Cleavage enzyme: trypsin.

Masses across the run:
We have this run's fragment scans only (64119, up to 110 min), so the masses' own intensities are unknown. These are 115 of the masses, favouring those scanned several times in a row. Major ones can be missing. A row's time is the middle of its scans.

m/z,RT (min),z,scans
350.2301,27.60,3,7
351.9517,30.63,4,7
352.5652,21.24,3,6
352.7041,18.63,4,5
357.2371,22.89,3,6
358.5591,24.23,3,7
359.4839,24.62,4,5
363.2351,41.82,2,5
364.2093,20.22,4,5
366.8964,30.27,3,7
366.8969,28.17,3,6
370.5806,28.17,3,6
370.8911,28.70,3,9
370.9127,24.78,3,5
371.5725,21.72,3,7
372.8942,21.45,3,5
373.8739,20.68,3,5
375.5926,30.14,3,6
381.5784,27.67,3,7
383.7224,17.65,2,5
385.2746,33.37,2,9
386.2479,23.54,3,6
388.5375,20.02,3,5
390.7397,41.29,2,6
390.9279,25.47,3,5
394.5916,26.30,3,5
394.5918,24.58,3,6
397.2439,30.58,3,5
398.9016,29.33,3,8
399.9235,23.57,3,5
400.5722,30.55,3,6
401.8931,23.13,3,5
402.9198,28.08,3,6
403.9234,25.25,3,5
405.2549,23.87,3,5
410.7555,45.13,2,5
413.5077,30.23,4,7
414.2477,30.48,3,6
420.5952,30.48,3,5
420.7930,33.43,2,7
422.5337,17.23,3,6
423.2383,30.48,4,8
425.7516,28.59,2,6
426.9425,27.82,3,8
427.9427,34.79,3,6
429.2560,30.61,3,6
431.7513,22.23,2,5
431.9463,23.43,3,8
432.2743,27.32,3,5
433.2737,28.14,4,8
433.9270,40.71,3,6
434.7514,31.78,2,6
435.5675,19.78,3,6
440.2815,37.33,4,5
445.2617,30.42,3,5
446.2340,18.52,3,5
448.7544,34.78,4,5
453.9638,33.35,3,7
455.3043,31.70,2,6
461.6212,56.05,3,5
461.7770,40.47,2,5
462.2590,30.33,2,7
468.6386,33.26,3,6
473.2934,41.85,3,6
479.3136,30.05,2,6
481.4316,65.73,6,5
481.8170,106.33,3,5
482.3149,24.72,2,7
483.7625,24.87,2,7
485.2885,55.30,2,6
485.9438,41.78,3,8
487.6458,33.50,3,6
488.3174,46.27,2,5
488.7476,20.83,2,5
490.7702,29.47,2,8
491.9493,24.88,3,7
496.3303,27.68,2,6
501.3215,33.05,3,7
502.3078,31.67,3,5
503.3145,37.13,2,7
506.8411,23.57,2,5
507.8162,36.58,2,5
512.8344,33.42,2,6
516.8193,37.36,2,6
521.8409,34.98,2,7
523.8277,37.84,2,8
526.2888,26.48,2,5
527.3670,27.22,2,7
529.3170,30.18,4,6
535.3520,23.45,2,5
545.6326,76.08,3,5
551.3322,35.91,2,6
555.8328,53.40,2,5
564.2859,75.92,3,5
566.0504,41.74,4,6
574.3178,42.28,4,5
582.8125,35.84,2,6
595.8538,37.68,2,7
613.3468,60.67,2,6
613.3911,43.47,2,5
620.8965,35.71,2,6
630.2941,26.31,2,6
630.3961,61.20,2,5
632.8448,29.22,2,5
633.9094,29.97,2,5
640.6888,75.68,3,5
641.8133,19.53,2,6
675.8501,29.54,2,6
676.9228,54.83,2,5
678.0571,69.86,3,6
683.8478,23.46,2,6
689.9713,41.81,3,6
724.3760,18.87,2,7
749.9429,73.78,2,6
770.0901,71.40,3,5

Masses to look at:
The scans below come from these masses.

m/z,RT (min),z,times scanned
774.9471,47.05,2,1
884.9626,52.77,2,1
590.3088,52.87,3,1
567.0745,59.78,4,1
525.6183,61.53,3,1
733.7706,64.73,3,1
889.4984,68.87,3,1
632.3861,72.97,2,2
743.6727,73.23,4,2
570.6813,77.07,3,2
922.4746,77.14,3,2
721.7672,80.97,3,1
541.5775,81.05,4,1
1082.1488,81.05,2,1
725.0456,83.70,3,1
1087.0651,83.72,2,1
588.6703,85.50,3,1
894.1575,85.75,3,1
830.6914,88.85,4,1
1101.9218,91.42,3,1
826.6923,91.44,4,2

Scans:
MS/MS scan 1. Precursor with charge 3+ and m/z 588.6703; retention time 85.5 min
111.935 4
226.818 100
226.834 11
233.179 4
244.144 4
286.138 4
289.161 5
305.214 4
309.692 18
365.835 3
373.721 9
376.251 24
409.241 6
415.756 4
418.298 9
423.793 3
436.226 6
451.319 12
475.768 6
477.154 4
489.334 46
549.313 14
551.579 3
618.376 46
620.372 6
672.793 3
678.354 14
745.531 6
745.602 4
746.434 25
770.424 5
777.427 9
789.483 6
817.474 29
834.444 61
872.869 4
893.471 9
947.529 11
Peak identities:
ion	m/z
y2 +NR	289.161
y3 +F	436.226
y4 +L	549.313
y5 +E	678.354
y6 +V	777.427
y7 +G	834.444
y8 +I	947.529
b1 +(tmtpro)-A	376.251
b2 +L	489.334
b3 +E	618.376
b4 +Q	746.434
b5 +A	817.474
int GVE	286.138
intact tag	305.214
ID: (tmtpro)-ALEQAIGVELFNR
Reliability: confident, 99%

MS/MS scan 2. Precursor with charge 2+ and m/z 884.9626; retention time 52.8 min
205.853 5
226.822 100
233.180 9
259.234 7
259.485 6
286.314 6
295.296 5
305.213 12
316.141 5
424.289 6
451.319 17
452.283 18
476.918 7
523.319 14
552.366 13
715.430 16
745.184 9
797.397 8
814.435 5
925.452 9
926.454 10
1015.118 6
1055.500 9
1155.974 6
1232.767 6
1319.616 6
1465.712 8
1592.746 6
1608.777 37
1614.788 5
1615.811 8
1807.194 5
Peak identities:
ion	m/z
y1 +K(tmtpro)	451.319
y2 +T	552.366
y3 +Y	715.430
b1 +(tmtpro)-F	452.283
b2 +A	523.319
b4 +C(cam)N	797.397
b5 +Q	925.452
a1	424.289
intact tag	305.213
b5 iso1	926.454
ID: (tmtpro)-FAC(cam)NQEYTK(tmtpro)
Reliability: confident, 99%

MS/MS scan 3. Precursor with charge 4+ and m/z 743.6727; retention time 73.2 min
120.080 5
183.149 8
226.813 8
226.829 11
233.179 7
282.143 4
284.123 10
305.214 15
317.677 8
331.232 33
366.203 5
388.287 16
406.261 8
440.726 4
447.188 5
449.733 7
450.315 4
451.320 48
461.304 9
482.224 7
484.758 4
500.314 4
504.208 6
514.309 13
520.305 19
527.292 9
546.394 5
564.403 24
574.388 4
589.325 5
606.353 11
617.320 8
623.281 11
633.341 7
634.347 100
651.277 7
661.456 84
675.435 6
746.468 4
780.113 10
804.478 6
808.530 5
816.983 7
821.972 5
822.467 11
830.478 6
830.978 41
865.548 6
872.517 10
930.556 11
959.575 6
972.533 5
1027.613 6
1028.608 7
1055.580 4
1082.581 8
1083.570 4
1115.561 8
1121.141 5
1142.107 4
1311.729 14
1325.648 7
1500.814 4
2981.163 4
Peak identities:
ion	m/z
y1 +K(tmtpro)	451.320
y2 +L	564.403
y3 +P	661.456
y3++	331.232
y4 +F	808.530
y5 +G	865.548
y6 +Y	1028.608
y9 +PGE	1311.729
y10++ +K(tmtpro)	872.517
y15++	1121.141
y16+++ +P	780.113
b1 +(tmtpro)-T	406.261
b2 +N	520.305
b3 +N	634.347
b8	1115.561
b10++ +IK(tmtpro)	830.978
b13++ +PGE	972.533
b15++ +YG	1082.581
y2-H2O	546.394
b3-NH3	617.320
b10-H2O++	821.972
b10-NH3++	822.467
a3	606.353
int PPS	282.143
int PGE	284.123
int PGEY	447.188
int PPSAQ(deam)	482.224
int PGEYG	504.208
int PGEYGF	651.277
int Q(deam)IK(tmtpro)	675.435
int AQ(deam)IK(tmtpro)	746.468
int PSAQ(deam)IK(tmtpro)	930.556
F immonium	120.080
intact tag	305.214
ID: (tmtpro)-TNNPPSAQ(deam)IK(tmtpro)PGEYGFPLK(tmtpro)
Reliability: probable, 95%

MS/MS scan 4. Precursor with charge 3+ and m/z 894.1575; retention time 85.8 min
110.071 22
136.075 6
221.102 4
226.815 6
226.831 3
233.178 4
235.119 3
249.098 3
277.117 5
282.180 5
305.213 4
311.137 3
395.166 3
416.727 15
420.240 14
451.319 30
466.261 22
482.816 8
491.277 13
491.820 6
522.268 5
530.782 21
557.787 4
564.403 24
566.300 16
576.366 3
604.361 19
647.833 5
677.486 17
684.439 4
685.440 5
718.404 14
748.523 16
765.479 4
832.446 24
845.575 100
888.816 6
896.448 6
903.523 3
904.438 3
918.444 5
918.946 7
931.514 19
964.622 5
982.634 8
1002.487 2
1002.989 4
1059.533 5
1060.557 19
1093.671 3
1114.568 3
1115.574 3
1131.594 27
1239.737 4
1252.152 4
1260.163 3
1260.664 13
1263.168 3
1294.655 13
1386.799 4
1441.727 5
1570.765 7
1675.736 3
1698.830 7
Peak identities:
ion	m/z
y1 +K(tmtpro)	451.319
y2 +L	564.403
y3 +L	677.486
y4 +A	748.523
y5 +P	845.575
y6 +H	982.634
y6++	491.820
y8 +EQ	1239.737
y9 +F	1386.799
b1 +(tmtpro)-D	420.240
b2 +A	491.277
b3 +I	604.361
b4 +N	718.404
b5 +N	832.446
b6 +V	931.514
b7 +E	1060.557
b8 +A	1131.594
b9 +Y	1294.655
b10 +F	1441.727
b11 +E	1570.765
b12 +Q	1698.830
b13++ +H	918.444
b15++ +PA	1002.487
b17++ +LL	1115.574
y7-NH3	1093.671
b8-NH3	1114.568
a3	576.366
a6	903.523
int HP	235.119
int FE	277.117
int PAL	282.180
int YF	311.137
int EQH	395.166
H immonium	110.071
Y immonium	136.075
intact tag	305.213
b13++ iso1	918.946
b15++ iso1	1002.989
ID: (tmtpro)-DAINNVEAYFEQHPALLK(tmtpro)
Reliability: confident, 99%

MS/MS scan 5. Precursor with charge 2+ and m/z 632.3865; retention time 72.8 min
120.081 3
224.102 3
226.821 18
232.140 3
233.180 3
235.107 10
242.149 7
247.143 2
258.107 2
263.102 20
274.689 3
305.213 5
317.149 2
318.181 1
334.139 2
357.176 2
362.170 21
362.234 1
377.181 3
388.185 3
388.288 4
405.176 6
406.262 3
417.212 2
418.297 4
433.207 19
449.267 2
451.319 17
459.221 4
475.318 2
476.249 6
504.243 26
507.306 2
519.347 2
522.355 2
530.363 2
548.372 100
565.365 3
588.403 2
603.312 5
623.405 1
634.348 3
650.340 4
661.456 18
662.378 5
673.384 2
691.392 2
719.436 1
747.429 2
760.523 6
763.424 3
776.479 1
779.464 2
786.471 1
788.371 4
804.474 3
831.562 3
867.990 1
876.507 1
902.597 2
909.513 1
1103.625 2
Peak identities:
ion	m/z
y1 +K(tmtpro)	451.319
y2 +P	548.372
y3 +L	661.456
y4 +V	760.523
y5 +A	831.562
y6 +A	902.597
b2 +DF	263.102
b3 +V	362.170
b4 +A	433.207
b5 +A	504.243
b6 +V	603.312
y2-H2O	530.363
a2	235.107
a5	476.249
int VAA	242.149
int FV	247.143
int FVA	318.181
F immonium	120.081
intact tag	305.213
ID: DFVAAVLPK(tmtpro)
Reliability: confident, 99%

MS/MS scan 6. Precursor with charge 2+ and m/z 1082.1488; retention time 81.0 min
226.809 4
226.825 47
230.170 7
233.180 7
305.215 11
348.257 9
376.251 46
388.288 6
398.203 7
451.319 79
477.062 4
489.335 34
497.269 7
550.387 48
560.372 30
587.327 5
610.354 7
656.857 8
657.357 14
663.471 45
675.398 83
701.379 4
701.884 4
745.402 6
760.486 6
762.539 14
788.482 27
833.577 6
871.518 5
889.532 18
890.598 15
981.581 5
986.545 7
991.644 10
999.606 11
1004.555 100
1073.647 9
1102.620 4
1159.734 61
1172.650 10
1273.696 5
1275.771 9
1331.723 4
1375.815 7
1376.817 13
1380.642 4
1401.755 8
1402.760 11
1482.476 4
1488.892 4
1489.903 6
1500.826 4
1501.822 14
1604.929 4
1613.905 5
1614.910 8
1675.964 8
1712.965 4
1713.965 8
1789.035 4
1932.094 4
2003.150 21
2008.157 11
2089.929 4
Peak identities:
ion	m/z
y1 +K(tmtpro)	451.319
y2 +V	550.387
y3 +I	663.471
y4 +V	762.539
y5 +A	833.577
y6 +G	890.598
y7 +T	991.644
y9 +PA	1159.734
y11 +TD	1375.815
y12 +I	1488.892
b1 +(tmtpro)-A	376.251
b2 +L	489.335
b3 +A	560.372
b4 +D	675.398
b5 +I	788.482
b6 +T	889.532
b7 +D	1004.555
b9 +PA	1172.650
b10 +T	1273.696
b12 +GA	1401.755
b13 +V	1500.826
b14 +I	1613.905
b15 +V	1712.965
b6-H2O	871.518
b7-H2O	986.545
a1	348.257
a5	760.486
int PATGA	398.203
int PATGAV	497.269
intact tag	305.215
b12 iso1	1402.760
y12 iso1	1489.903
b14 iso1	1614.910
ID: (tmtpro)-ALADITDPATGAVIVK(tmtpro)
Reliability: confident, 99%

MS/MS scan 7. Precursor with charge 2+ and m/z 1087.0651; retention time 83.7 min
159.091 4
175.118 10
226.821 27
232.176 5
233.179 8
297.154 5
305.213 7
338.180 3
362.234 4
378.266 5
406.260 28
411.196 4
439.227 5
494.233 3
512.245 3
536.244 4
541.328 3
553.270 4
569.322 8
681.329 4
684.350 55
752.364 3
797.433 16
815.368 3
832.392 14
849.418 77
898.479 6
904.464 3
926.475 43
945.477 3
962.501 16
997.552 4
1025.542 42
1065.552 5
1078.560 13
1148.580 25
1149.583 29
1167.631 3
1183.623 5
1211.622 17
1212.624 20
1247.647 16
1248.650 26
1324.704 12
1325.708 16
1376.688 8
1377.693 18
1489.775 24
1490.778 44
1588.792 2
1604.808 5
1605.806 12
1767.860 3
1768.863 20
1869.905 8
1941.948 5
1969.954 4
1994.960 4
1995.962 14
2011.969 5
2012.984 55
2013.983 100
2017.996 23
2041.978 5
Peak identities:
ion	m/z
y1 +R	175.118
y2 +Y	338.180
y3 +T	439.227
y4 +N	553.270
y5 +Q	681.329
y6 +A	752.364
y7 +P	849.418
y8 +I	962.501
y9 +W	1148.580
y10 +V	1247.647
y11 +E	1376.688
y12 +L	1489.775
y13 +D	1604.808
y14 +Y	1767.860
b1 +(tmtpro)-T	406.260
b2 +Y	569.322
b3 +D	684.350
b4 +L	797.433
b5 +E	926.475
b6 +V	1025.542
b7 +W	1211.622
b8 +I	1324.704
y4-NH3	536.244
y7-NH3	832.392
y8-NH3	945.477
a1	378.266
a2	541.328
a5	898.479
a6	997.552
a7	1183.623
int PAQ	297.154
int PAQN	411.196
int PAQNT	512.245
W immonium	159.091
intact tag	305.213
y9 iso1	1149.583
b7 iso1	1212.624
b8 iso1	1325.708
ID: (tmtpro)-TYDLEVWIPAQNTYR
Reliability: confident, 99%

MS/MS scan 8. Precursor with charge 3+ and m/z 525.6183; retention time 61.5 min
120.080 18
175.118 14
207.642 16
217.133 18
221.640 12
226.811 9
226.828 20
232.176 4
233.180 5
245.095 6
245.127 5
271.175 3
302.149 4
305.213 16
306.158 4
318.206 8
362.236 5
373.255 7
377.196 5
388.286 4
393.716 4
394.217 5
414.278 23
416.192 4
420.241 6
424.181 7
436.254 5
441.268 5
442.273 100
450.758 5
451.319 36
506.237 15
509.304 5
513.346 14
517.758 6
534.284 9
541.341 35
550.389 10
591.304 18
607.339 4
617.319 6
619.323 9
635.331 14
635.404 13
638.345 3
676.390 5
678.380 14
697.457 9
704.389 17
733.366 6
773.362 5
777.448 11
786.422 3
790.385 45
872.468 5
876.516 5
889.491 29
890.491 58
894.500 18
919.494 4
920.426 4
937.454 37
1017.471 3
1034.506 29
Peak identities:
ion	m/z
y1 +R	175.118
y2 +M	306.158
y3 +A	377.196
y4 +E	506.237
y5 +I	619.323
y6 +N	733.366
y7 +G	790.385
y8 +F	937.454
y9 +P	1034.506
y9++	517.758
b1 +(tmtpro)-H	442.273
b1++	221.640
b2 +V	541.341
b2++	271.175
y7-NH3	773.362
y8-NH3	920.426
y9-NH3	1017.471
a1	414.278
a2	513.346
int PF-CO	217.133
int PF	245.127
int PFG	302.149
int PFGN	416.192
F immonium	120.080
intact tag	305.213
ID: (tmtpro)-HVPFGNIEAMR
Reliability: confident, 99%

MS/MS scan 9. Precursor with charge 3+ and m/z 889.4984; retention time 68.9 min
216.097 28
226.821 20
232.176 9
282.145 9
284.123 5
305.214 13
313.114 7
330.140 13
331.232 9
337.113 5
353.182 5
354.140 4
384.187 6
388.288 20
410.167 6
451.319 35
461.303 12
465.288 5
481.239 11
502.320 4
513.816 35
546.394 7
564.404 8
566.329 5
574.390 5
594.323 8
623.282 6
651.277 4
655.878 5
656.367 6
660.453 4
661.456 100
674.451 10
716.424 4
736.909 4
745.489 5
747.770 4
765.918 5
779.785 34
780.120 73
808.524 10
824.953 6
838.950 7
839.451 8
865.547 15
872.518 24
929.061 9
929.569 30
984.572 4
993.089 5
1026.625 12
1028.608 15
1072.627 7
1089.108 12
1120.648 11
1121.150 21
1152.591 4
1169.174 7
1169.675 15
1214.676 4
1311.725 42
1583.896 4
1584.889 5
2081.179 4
Relative to scan 3, the neutral mass is about 305.19 Da lighter. Shared peaks include scan 3's y2, y3, y3++, y4, y5, y6, y9 and y10++.
Peak identities:
ion	m/z
y1 +K(tmtpro)	451.319
y2 +L	564.404
y3 +P	661.456
y3++	331.232
y4 +F	808.524
y5 +G	865.547
y6 +Y	1028.608
y8 +GE	1214.676
y9 +P	1311.725
y9++	656.367
y10++ +K(tmtpro)	872.518
y11++ +I	929.061
y12++ +Q	993.089
y15++ +PSA	1120.648
y16++ +P	1169.174
y16+++	779.785
b2 +TN	216.097
b3 +N	330.140
y2-H2O	546.394
y12-NH3++	984.572
b3-NH3	313.114
b4-NH3	410.167
int PPS	282.145
int PGE	284.123
int PPSA	353.182
int PSAQ	384.187
int PPSAQ	481.239
int PPSAQI	594.323
int PGEYGF	651.277
int QIK(tmtpro)	674.451
int K(tmtpro)PGE	716.424
int AQIK(tmtpro)	745.489
int PSAQIK(tmtpro)	929.569
intact tag	305.214
y16+++ iso1	780.120
y15++ iso1	1121.150
y16++ iso1	1169.675
ID: TNNPPSAQIK(tmtpro)PGEYGFPLK(tmtpro)
Reliability: confident, 99%

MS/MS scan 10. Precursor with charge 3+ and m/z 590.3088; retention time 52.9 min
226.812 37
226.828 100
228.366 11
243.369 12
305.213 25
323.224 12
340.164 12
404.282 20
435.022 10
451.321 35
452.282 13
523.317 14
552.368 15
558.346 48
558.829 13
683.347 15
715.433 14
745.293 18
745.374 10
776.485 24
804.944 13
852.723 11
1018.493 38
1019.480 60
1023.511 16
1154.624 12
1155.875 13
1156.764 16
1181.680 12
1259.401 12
Same neutral mass as scan 2, in a different charge state and at about the same time. Recurring here: that scan's b1, b2, y1, y2 and y3.
Peak identities:
ion	m/z
y1 +K(tmtpro)	451.321
y2 +T	552.368
y3 +Y	715.433
b1 +(tmtpro)-F	452.282
b2 +A	523.317
b3 +C(cam)	683.347
intact tag	305.213
ID: (tmtpro)-FAC(cam)NQEYTK(tmtpro)
Reliability: confident, 99%

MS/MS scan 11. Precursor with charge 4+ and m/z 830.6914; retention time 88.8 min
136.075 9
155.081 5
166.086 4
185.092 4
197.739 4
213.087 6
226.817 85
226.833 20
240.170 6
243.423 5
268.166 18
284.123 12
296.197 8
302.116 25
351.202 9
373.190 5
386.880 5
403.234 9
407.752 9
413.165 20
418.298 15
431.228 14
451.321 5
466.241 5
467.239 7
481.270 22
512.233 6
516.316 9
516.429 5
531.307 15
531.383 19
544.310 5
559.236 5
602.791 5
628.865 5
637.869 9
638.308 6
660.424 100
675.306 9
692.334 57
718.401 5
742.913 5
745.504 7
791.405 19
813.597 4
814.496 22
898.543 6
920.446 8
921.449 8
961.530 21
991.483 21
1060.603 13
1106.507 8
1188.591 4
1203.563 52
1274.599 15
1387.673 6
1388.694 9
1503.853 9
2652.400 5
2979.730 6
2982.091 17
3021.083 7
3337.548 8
Peak identities:
ion	m/z
y3 +QYR	466.241
y5 +PE	692.334
y6 +V	791.405
y7 +E	920.446
y8 +A	991.483
y9 +D	1106.507
y10 +P	1203.563
y11 +A	1274.599
y12 +I	1387.673
b1 +(tmtpro)-I	418.298
b2 +L	531.383
b3 +E	660.424
b5 +PG	814.496
b6 +M(ox)	961.530
b7 +V	1060.603
y5-NH3	675.306
int PG	155.081
int PD-CO	185.092
int PD	213.087
int PGL	268.166
int EPG	284.123
int PGM(ox)	302.116
int PDAE	413.165
int PGLY	431.228
int PDAEV	512.233
int PGLYI	544.310
Y immonium	136.075
y7 iso1	921.449
ID: (tmtpro)-ILEPGM(ox)VLTVEPGLYIAPDAEVPEQYR
Reliability: confident, 99%

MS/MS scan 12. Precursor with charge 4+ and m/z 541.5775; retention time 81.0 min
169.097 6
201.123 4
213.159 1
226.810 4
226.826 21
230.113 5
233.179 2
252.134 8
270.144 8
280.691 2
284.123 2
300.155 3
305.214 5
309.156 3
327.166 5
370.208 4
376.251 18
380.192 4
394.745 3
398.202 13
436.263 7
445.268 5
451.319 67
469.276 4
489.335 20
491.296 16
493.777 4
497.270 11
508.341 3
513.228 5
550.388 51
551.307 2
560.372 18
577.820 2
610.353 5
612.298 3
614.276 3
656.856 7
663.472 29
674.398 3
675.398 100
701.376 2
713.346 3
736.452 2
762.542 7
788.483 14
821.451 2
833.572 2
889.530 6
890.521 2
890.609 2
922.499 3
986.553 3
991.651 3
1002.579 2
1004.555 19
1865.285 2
The same neutral mass as scan 6, at another charge and at about the same time. The peaks in common include that scan's b6, b7, y1, y2, y3, y4, y5 and y7.
Peak identities:
ion	m/z
y1 +K(tmtpro)	451.319
y2 +V	550.388
y3 +I	663.472
y4 +V	762.542
y5 +A	833.572
y7 +TG	991.651
b1 +(tmtpro)-A	376.251
b2 +L	489.335
b3 +A	560.372
b4 +D	675.398
b5 +I	788.483
b6 +T	889.530
b7 +D	1004.555
b7-H2O	986.553
int PA	169.097
int VI	213.159
int ATG	230.113
int PAT-H2O	252.134
int PAT	270.144
int DPA	284.123
int LAD	300.155
int PATG	327.166
int PATGA	398.202
int PATGAV	497.270
intact tag	305.214
ID: (tmtpro)-ALADITDPATGAVIVK(tmtpro)
Reliability: confident, 99%

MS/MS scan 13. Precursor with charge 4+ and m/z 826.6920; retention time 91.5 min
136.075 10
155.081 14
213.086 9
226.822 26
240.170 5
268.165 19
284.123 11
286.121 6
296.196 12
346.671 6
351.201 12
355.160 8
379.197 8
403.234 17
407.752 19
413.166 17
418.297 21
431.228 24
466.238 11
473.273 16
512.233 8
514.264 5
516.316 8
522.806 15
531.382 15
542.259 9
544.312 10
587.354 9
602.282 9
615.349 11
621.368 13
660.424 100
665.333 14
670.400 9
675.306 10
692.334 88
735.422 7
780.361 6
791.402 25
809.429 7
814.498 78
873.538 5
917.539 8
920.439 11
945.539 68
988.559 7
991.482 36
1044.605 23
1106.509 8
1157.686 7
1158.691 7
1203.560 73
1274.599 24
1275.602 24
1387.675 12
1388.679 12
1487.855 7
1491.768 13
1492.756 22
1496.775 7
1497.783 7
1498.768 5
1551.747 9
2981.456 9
Compared with scan 11, this peptide measures about 16.00 Da lighter. Shared peaks include that scan's y5, y6, y7, y8, y9, y10, y11 and y12. Moved by the same mass: that scan's b6 to 945.539, b7 to 1044.605.
Peak identities:
ion	m/z
y3 +QYR	466.238
y5 +PE	692.334
y5++	346.671
y6 +V	791.402
y7 +E	920.439
y8 +A	991.482
y9 +D	1106.509
y10 +P	1203.560
y10++	602.282
y11 +A	1274.599
y12 +I	1387.675
b1 +(tmtpro)-I	418.297
b2 +L	531.382
b3 +E	660.424
b5 +PG	814.498
b6 +M	945.539
b7 +V	1044.605
b8 +L	1157.686
y5-NH3	675.306
a6	917.539
int PG	155.081
int PD	213.086
int PGL	268.165
int EPG	284.123
int PGM	286.121
int PEQ	355.160
int PDAE	413.166
int PGLY	431.228
int PDAEV	512.233
int PGLYI	544.312
int PGLYIA	615.349
Y immonium	136.075
b8 iso1	1158.691
y11 iso1	1275.602
y12 iso1	1388.679
ID: (tmtpro)-ILEPGMVLTVEPGLYIAPDAEVPEQYR
Reliability: confident, 99%

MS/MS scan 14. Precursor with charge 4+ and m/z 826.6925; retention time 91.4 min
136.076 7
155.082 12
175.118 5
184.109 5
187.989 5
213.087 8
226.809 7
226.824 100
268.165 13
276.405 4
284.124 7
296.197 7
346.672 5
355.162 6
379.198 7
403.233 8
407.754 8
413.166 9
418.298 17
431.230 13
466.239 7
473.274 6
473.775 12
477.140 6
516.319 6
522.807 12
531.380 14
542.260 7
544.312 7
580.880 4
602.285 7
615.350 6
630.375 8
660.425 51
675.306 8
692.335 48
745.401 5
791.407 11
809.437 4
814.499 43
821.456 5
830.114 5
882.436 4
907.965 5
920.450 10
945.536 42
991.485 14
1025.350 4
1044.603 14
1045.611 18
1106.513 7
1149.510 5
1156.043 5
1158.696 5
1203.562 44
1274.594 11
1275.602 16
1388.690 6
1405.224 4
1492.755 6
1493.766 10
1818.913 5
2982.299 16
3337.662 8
The same precursor as scan 13 and at about the same time. Recurring here: that scan's y5++, y6, y7, y8, y9, y10, y10++ and y11.
Peak identities:
ion	m/z
y1 +R	175.118
y3 +QY	466.239
y5 +PE	692.335
y5++	346.672
y6 +V	791.407
y7 +E	920.450
y8 +A	991.485
y9 +D	1106.513
y10 +P	1203.562
y10++	602.285
y11 +A	1274.594
b1 +(tmtpro)-I	418.298
b2 +L	531.380
b3 +E	660.425
b5 +PG	814.499
b6 +M	945.536
b7 +V	1044.603
y5-NH3	675.306
int PG	155.082
int PD	213.087
int PGL	268.165
int EPG	284.124
int PEQ	355.162
int PDAE	413.166
int PGLY	431.230
int PGLYI	544.312
int PGLYIA	615.350
Y immonium	136.076
y11 iso1	1275.602
ID: (tmtpro)-ILEPGMVLTVEPGLYIAPDAEVPEQYR
Reliability: confident, 99%

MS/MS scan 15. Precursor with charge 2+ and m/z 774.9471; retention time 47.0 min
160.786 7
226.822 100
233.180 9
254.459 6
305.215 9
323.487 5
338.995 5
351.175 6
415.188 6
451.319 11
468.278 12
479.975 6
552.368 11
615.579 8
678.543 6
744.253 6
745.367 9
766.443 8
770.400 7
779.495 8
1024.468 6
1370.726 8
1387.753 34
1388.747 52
Peak identities:
ion	m/z
y1 +K(tmtpro)	451.319
y2 +T	552.368
y4 +LN	779.495
b1 +(tmtpro)-Y	468.278
b4 +QSS	770.400
intact tag	305.215
ID: (tmtpro)-YQSSLNTK(tmtpro)
Reliability: confident, 98%

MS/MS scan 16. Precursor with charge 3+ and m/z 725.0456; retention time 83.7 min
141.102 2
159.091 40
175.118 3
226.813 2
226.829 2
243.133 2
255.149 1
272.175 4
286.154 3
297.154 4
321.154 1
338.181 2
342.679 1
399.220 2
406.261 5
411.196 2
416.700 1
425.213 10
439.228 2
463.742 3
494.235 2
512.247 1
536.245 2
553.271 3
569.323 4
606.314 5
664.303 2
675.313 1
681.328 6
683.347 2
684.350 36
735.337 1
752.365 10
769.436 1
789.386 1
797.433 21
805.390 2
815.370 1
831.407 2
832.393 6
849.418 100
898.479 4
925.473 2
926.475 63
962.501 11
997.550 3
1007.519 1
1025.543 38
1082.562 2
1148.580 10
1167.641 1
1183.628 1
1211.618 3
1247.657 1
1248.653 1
The same neutral mass as scan 7, at another charge and at about the same time. Shared peaks include that scan's y3, y4, y5, y6, y7, y8, y9 and y10.
Peak identities:
ion	m/z
y1 +R	175.118
y2 +Y	338.181
y3 +T	439.228
y4 +N	553.271
y5 +Q	681.328
y6 +A	752.365
y7 +P	849.418
y7++	425.213
y8 +I	962.501
y9 +W	1148.580
y10 +V	1247.657
b1 +(tmtpro)-T	406.261
b2 +Y	569.323
b3 +D	684.350
b4 +L	797.433
b5 +E	926.475
b6 +V	1025.543
b7 +W	1211.618
y2-NH3	321.154
y4-NH3	536.245
y5-NH3	664.303
y6-NH3	735.337
y7-H2O	831.407
y7-NH3	832.393
y7-NH3++	416.700
a4	769.436
a5	898.479
a6	997.550
a7	1183.628
int LE	243.133
int VW	286.154
int PAQ	297.154
int PAQN	411.196
int PAQNT	512.247
W immonium	159.091
y10 iso1	1248.653
ID: (tmtpro)-TYDLEVWIPAQNTYR
Reliability: confident, 99%

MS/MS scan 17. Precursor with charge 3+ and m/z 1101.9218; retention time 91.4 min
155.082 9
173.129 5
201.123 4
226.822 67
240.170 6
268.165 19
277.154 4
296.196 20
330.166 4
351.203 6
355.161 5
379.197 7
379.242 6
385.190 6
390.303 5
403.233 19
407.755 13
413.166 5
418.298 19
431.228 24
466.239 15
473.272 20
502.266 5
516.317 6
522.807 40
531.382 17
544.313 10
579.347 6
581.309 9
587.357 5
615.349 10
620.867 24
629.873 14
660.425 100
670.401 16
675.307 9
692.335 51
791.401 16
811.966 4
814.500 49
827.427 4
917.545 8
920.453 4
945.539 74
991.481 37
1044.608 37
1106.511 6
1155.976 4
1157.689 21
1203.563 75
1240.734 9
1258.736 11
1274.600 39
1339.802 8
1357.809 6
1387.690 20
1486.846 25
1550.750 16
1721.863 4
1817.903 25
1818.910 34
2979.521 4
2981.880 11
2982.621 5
Same neutral mass as scan 14, at another charge and at about the same time. Recurring here: scan 14's y3, y5, y6, y7, y8, y9, y10 and y11.
Peak identities:
ion	m/z
y3 +QYR	466.239
y5 +PE	692.335
y6 +V	791.401
y7 +E	920.453
y8 +A	991.481
y9 +D	1106.511
y10 +P	1203.563
y11 +A	1274.600
y12 +I	1387.690
y13 +Y	1550.750
y16 +PGL	1817.903
b1 +(tmtpro)-I	418.298
b2 +L	531.382
b3 +E	660.425
b5 +PG	814.500
b6 +M	945.539
b7 +V	1044.608
b8 +L	1157.689
b9 +T	1258.736
b10 +V	1357.809
b11 +E	1486.846
y5-NH3	675.307
b9-H2O	1240.734
b10-H2O	1339.802
a1	390.303
a6	917.545
int PG	155.082
int TV-CO	173.129
int TV	201.123
int PGL	268.165
int LY	277.154
int TVE	330.166
int PEQ	355.161
int PGMV	385.190
int PDAE	413.166
int PGLY	431.228
int PGLYI	544.313
int PGLYIA	615.349
y16 iso1	1818.910
ID: (tmtpro)-ILEPGMVLTVEPGLYIAPDAEVPEQYR
Reliability: confident, 99%

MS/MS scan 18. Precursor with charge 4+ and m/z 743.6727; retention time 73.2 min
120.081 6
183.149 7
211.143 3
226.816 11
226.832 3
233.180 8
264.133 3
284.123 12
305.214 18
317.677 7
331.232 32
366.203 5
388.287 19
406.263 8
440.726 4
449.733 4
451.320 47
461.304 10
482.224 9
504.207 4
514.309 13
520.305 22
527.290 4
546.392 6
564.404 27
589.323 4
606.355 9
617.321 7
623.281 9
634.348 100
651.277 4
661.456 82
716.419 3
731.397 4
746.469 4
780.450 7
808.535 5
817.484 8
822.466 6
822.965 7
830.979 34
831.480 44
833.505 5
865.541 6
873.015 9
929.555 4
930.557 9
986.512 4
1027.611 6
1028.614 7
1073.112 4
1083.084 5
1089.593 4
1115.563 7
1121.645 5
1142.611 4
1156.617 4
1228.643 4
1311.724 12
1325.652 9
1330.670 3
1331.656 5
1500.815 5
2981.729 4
The same precursor as scan 3 and at about the same time. The peaks in common include scan 3's b10++, y1, y2, y3, y3++, y5, y6 and y9.
Peak identities:
ion	m/z
y1 +K(tmtpro)	451.320
y2 +L	564.404
y3 +P	661.456
y3++	331.232
y5 +GF	865.541
y6 +Y	1028.614
y9 +PGE	1311.724
b1 +(tmtpro)-T	406.263
b2 +N	520.305
b3 +N	634.348
b4 +P	731.397
b7 +PSA	986.512
b8 +Q(deam)	1115.563
b9 +I	1228.643
b10++ +K(tmtpro)	830.979
y2-H2O	546.392
b3-NH3	617.321
b10-NH3++	822.466
a3	606.355
int PL-CO	183.149
int PL	211.143
int PGE	284.123
int PPSAQ(deam)	482.224
int PGEYG	504.207
int PGEYGF	651.277
int AQ(deam)IK(tmtpro)	746.469
int PSAQ(deam)IK(tmtpro)	930.557
F immonium	120.081
intact tag	305.214
b10-NH3++ iso1	822.965
b10++ iso1	831.480
ID: (tmtpro)-TNNPPSAQ(deam)IK(tmtpro)PGEYGFPLK(tmtpro)
Reliability: confident, 98%

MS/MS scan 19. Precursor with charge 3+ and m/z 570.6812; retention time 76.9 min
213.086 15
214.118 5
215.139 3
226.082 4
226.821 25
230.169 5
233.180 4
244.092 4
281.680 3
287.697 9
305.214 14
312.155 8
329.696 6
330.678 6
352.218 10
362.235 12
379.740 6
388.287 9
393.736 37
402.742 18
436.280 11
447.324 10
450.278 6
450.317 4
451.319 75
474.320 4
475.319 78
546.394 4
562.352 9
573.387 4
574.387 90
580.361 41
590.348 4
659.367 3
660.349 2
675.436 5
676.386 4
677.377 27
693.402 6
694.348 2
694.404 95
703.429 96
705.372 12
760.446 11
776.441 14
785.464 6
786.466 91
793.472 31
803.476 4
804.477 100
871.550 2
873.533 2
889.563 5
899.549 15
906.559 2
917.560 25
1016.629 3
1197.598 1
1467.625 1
Peak identities:
ion	m/z
y1 +K(tmtpro)	451.319
y2 +E	580.361
y3 +N	694.404
y4 +V	793.472
y5 +L	906.559
b1 +(tmtpro)-G	362.235
b2 +I	475.319
b3 +V	574.387
b4 +E	703.429
b5 +T	804.477
b6 +L	917.560
b7 +V	1016.629
y2-H2O	562.352
y2-H2O++	281.680
y3-H2O	676.386
y3-NH3	677.377
y4-NH3	776.441
b5-H2O	786.466
b6-H2O	899.549
a2	447.324
a3	546.394
a4	675.436
a6	889.563
int VN	214.118
int TL	215.139
int NE-H2O	226.082
int NE	244.092
intact tag	305.214
ID: (tmtpro)-GIVETLVNEK(tmtpro)
Reliability: confident, 99%

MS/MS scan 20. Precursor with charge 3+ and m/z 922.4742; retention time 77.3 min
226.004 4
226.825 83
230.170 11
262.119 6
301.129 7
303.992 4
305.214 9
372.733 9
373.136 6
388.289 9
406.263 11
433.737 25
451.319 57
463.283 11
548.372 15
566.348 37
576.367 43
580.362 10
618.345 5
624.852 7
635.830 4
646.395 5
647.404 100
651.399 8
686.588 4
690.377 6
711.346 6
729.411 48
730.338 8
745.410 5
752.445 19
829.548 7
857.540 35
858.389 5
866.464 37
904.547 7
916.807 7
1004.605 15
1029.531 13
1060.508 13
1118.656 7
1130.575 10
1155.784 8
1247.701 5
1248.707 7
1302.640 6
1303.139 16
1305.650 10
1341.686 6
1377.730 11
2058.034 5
Peak identities:
ion	m/z
y1 +K(tmtpro)	451.319
y2 +D	566.348
y3 +Y	729.411
y4 +H	866.464
y4++	433.737
y5 +Y	1029.531
y6 +T	1130.575
b1 +(tmtpro)-T	406.263
b2 +G	463.283
b3 +I	576.367
b4 +A	647.404
b6 +PL	857.540
b7 +F	1004.605
b8 +N	1118.656
b9 +E	1247.701
a3	548.372
a6	829.548
precursor-NH3+++	916.807
int FN	262.119
int YH	301.129
int NEE	373.136
int PLFNEE	730.338
intact tag	305.214
b9 iso1	1248.707
ID: (tmtpro)-TGIAPLFNEEQMTYHYDK(tmtpro)
Reliability: confident, 99%

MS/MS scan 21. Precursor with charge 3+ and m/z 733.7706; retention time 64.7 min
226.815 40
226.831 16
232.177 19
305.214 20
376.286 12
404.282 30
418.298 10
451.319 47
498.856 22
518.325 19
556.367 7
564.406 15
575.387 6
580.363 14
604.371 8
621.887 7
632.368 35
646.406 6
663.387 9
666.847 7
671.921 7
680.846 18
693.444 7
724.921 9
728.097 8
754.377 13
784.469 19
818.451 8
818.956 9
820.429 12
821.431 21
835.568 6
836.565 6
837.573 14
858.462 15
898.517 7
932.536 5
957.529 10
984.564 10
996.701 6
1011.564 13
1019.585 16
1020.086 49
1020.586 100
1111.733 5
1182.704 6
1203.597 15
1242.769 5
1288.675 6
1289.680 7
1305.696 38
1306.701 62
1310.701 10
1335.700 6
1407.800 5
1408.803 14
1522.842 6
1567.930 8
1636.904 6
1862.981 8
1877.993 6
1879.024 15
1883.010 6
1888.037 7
Peak identities:
ion	m/z
y1 +K(tmtpro)	451.319
y2 +L	564.406
y3 +K(tmtpro)	996.701
y3++	498.856
y4 +D	1111.733
y4++	556.367
y5 +M	1242.769
y5++	621.887
y8 +PEV	1567.930
y8++	784.469
y10++ +NN	898.517
b1 +(tmtpro)-V	404.282
b2 +N	518.325
b3 +N	632.368
b5 +PE	858.462
b6 +V	957.529
b8 +MD	1203.597
b9++ +K(tmtpro)	818.451
a1	376.286
a3	604.371
precursor-NH3+++	728.097
intact tag	305.214
b9++ iso1	818.956
ID: (tmtpro)-VNNPEVMDK(tmtpro)LK(tmtpro)
Reliability: confident, 99%

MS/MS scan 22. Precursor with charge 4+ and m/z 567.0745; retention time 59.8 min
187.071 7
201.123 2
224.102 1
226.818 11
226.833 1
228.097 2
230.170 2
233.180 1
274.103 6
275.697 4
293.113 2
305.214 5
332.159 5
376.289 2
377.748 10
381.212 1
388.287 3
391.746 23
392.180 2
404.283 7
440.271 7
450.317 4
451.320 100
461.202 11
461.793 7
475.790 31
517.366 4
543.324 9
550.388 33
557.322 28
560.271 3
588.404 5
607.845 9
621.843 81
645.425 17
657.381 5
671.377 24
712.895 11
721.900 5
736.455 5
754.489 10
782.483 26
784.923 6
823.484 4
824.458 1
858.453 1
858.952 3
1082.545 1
Peak identities:
ion	m/z
y1 +K(tmtpro)	451.320
y2 +V	550.388
y2++	275.697
y4 +GE	736.455
y5 +S	823.484
b1 +(tmtpro)-V	404.283
b2 +L	517.366
b3 +A	588.404
b4 +G	645.425
b5 +H	782.483
b5++	391.746
b6++ +P	440.271
b7++ +A	475.790
b8++ +Y	557.322
b9++ +E	621.843
b10++ +V	671.377
b11++ +T	721.900
b14++ +SGE	858.453
b11-H2O++	712.895
b13-H2O++	784.923
a1	376.289
a5	754.489
int GE	187.071
int VT	201.123
int SGE	274.103
int YE	293.113
int PAY	332.159
int YEV	392.180
int PAYE	461.202
int PAYEV	560.271
intact tag	305.214
b14++ iso1	858.952
ID: (tmtpro)-VLAGHPAYEVTSGEVK(tmtpro)
Reliability: confident, 99%

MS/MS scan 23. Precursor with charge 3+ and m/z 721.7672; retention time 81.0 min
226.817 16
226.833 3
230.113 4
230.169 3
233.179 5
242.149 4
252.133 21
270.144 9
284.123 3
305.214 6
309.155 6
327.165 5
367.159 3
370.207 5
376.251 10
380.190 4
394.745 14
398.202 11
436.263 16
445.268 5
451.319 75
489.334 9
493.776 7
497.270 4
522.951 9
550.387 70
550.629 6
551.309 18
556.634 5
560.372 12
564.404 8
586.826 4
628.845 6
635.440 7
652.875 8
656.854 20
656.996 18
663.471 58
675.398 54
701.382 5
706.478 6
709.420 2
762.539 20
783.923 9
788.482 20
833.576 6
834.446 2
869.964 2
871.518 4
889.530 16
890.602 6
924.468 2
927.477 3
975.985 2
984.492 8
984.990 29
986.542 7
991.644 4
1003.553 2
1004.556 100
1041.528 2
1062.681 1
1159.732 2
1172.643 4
Same neutral mass as scan 12, in a different charge state and at about the same time. Shared peaks include that scan's b6, b7, y1, y2, y3, y4, y5 and y7.
Peak identities:
ion	m/z
y1 +K(tmtpro)	451.319
y2 +V	550.387
y3 +I	663.471
y4 +V	762.539
y5 +A	833.576
y6 +G	890.602
y7 +T	991.644
y8 +A	1062.681
y9 +P	1159.732
b1 +(tmtpro)-A	376.251
b2 +L	489.334
b3 +A	560.372
b4 +D	675.398
b5 +I	788.482
b6 +T	889.530
b7 +D	1004.556
b9 +PA	1172.643
b6-H2O	871.518
b7-H2O	986.542
int ATG	230.113
int PAT-H2O	252.133
int PAT	270.144
int DPA	284.123
int PATG	327.165
int PATGA	398.202
int PATGAV	497.270
intact tag	305.214
ID: (tmtpro)-ALADITDPATGAVIVK(tmtpro)
Reliability: confident, 99%

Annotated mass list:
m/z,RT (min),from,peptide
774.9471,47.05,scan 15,(tmtpro)-YQSSLNTK(tmtpro)
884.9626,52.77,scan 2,(tmtpro)-FAC(cam)NQEYTK(tmtpro)
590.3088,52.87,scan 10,(tmtpro)-FAC(cam)NQEYTK(tmtpro)
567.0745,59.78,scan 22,(tmtpro)-VLAGHPAYEVTSGEVK(tmtpro)
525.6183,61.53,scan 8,(tmtpro)-HVPFGNIEAMR
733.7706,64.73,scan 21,(tmtpro)-VNNPEVMDK(tmtpro)LK(tmtpro)
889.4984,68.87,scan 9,TNNPPSAQIK(tmtpro)PGEYGFPLK(tmtpro)
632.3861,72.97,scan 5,DFVAAVLPK(tmtpro)
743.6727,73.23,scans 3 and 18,(tmtpro)-TNNPPSAQ(deam)IK(tmtpro)PGEYGFPLK(tmtpro)
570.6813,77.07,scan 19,(tmtpro)-GIVETLVNEK(tmtpro)
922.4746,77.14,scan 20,(tmtpro)-TGIAPLFNEEQMTYHYDK(tmtpro)
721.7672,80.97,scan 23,(tmtpro)-ALADITDPATGAVIVK(tmtpro)
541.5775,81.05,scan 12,(tmtpro)-ALADITDPATGAVIVK(tmtpro)
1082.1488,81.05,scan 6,(tmtpro)-ALADITDPATGAVIVK(tmtpro)
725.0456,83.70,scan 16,(tmtpro)-TYDLEVWIPAQNTYR
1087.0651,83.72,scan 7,(tmtpro)-TYDLEVWIPAQNTYR
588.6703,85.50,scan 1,(tmtpro)-ALEQAIGVELFNR
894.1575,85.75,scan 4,(tmtpro)-DAINNVEAYFEQHPALLK(tmtpro)
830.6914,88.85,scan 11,(tmtpro)-ILEPGM(ox)VLTVEPGLYIAPDAEVPEQYR
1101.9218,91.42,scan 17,(tmtpro)-ILEPGMVLTVEPGLYIAPDAEVPEQYR
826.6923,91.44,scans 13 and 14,(tmtpro)-ILEPGMVLTVEPGLYIAPDAEVPEQYR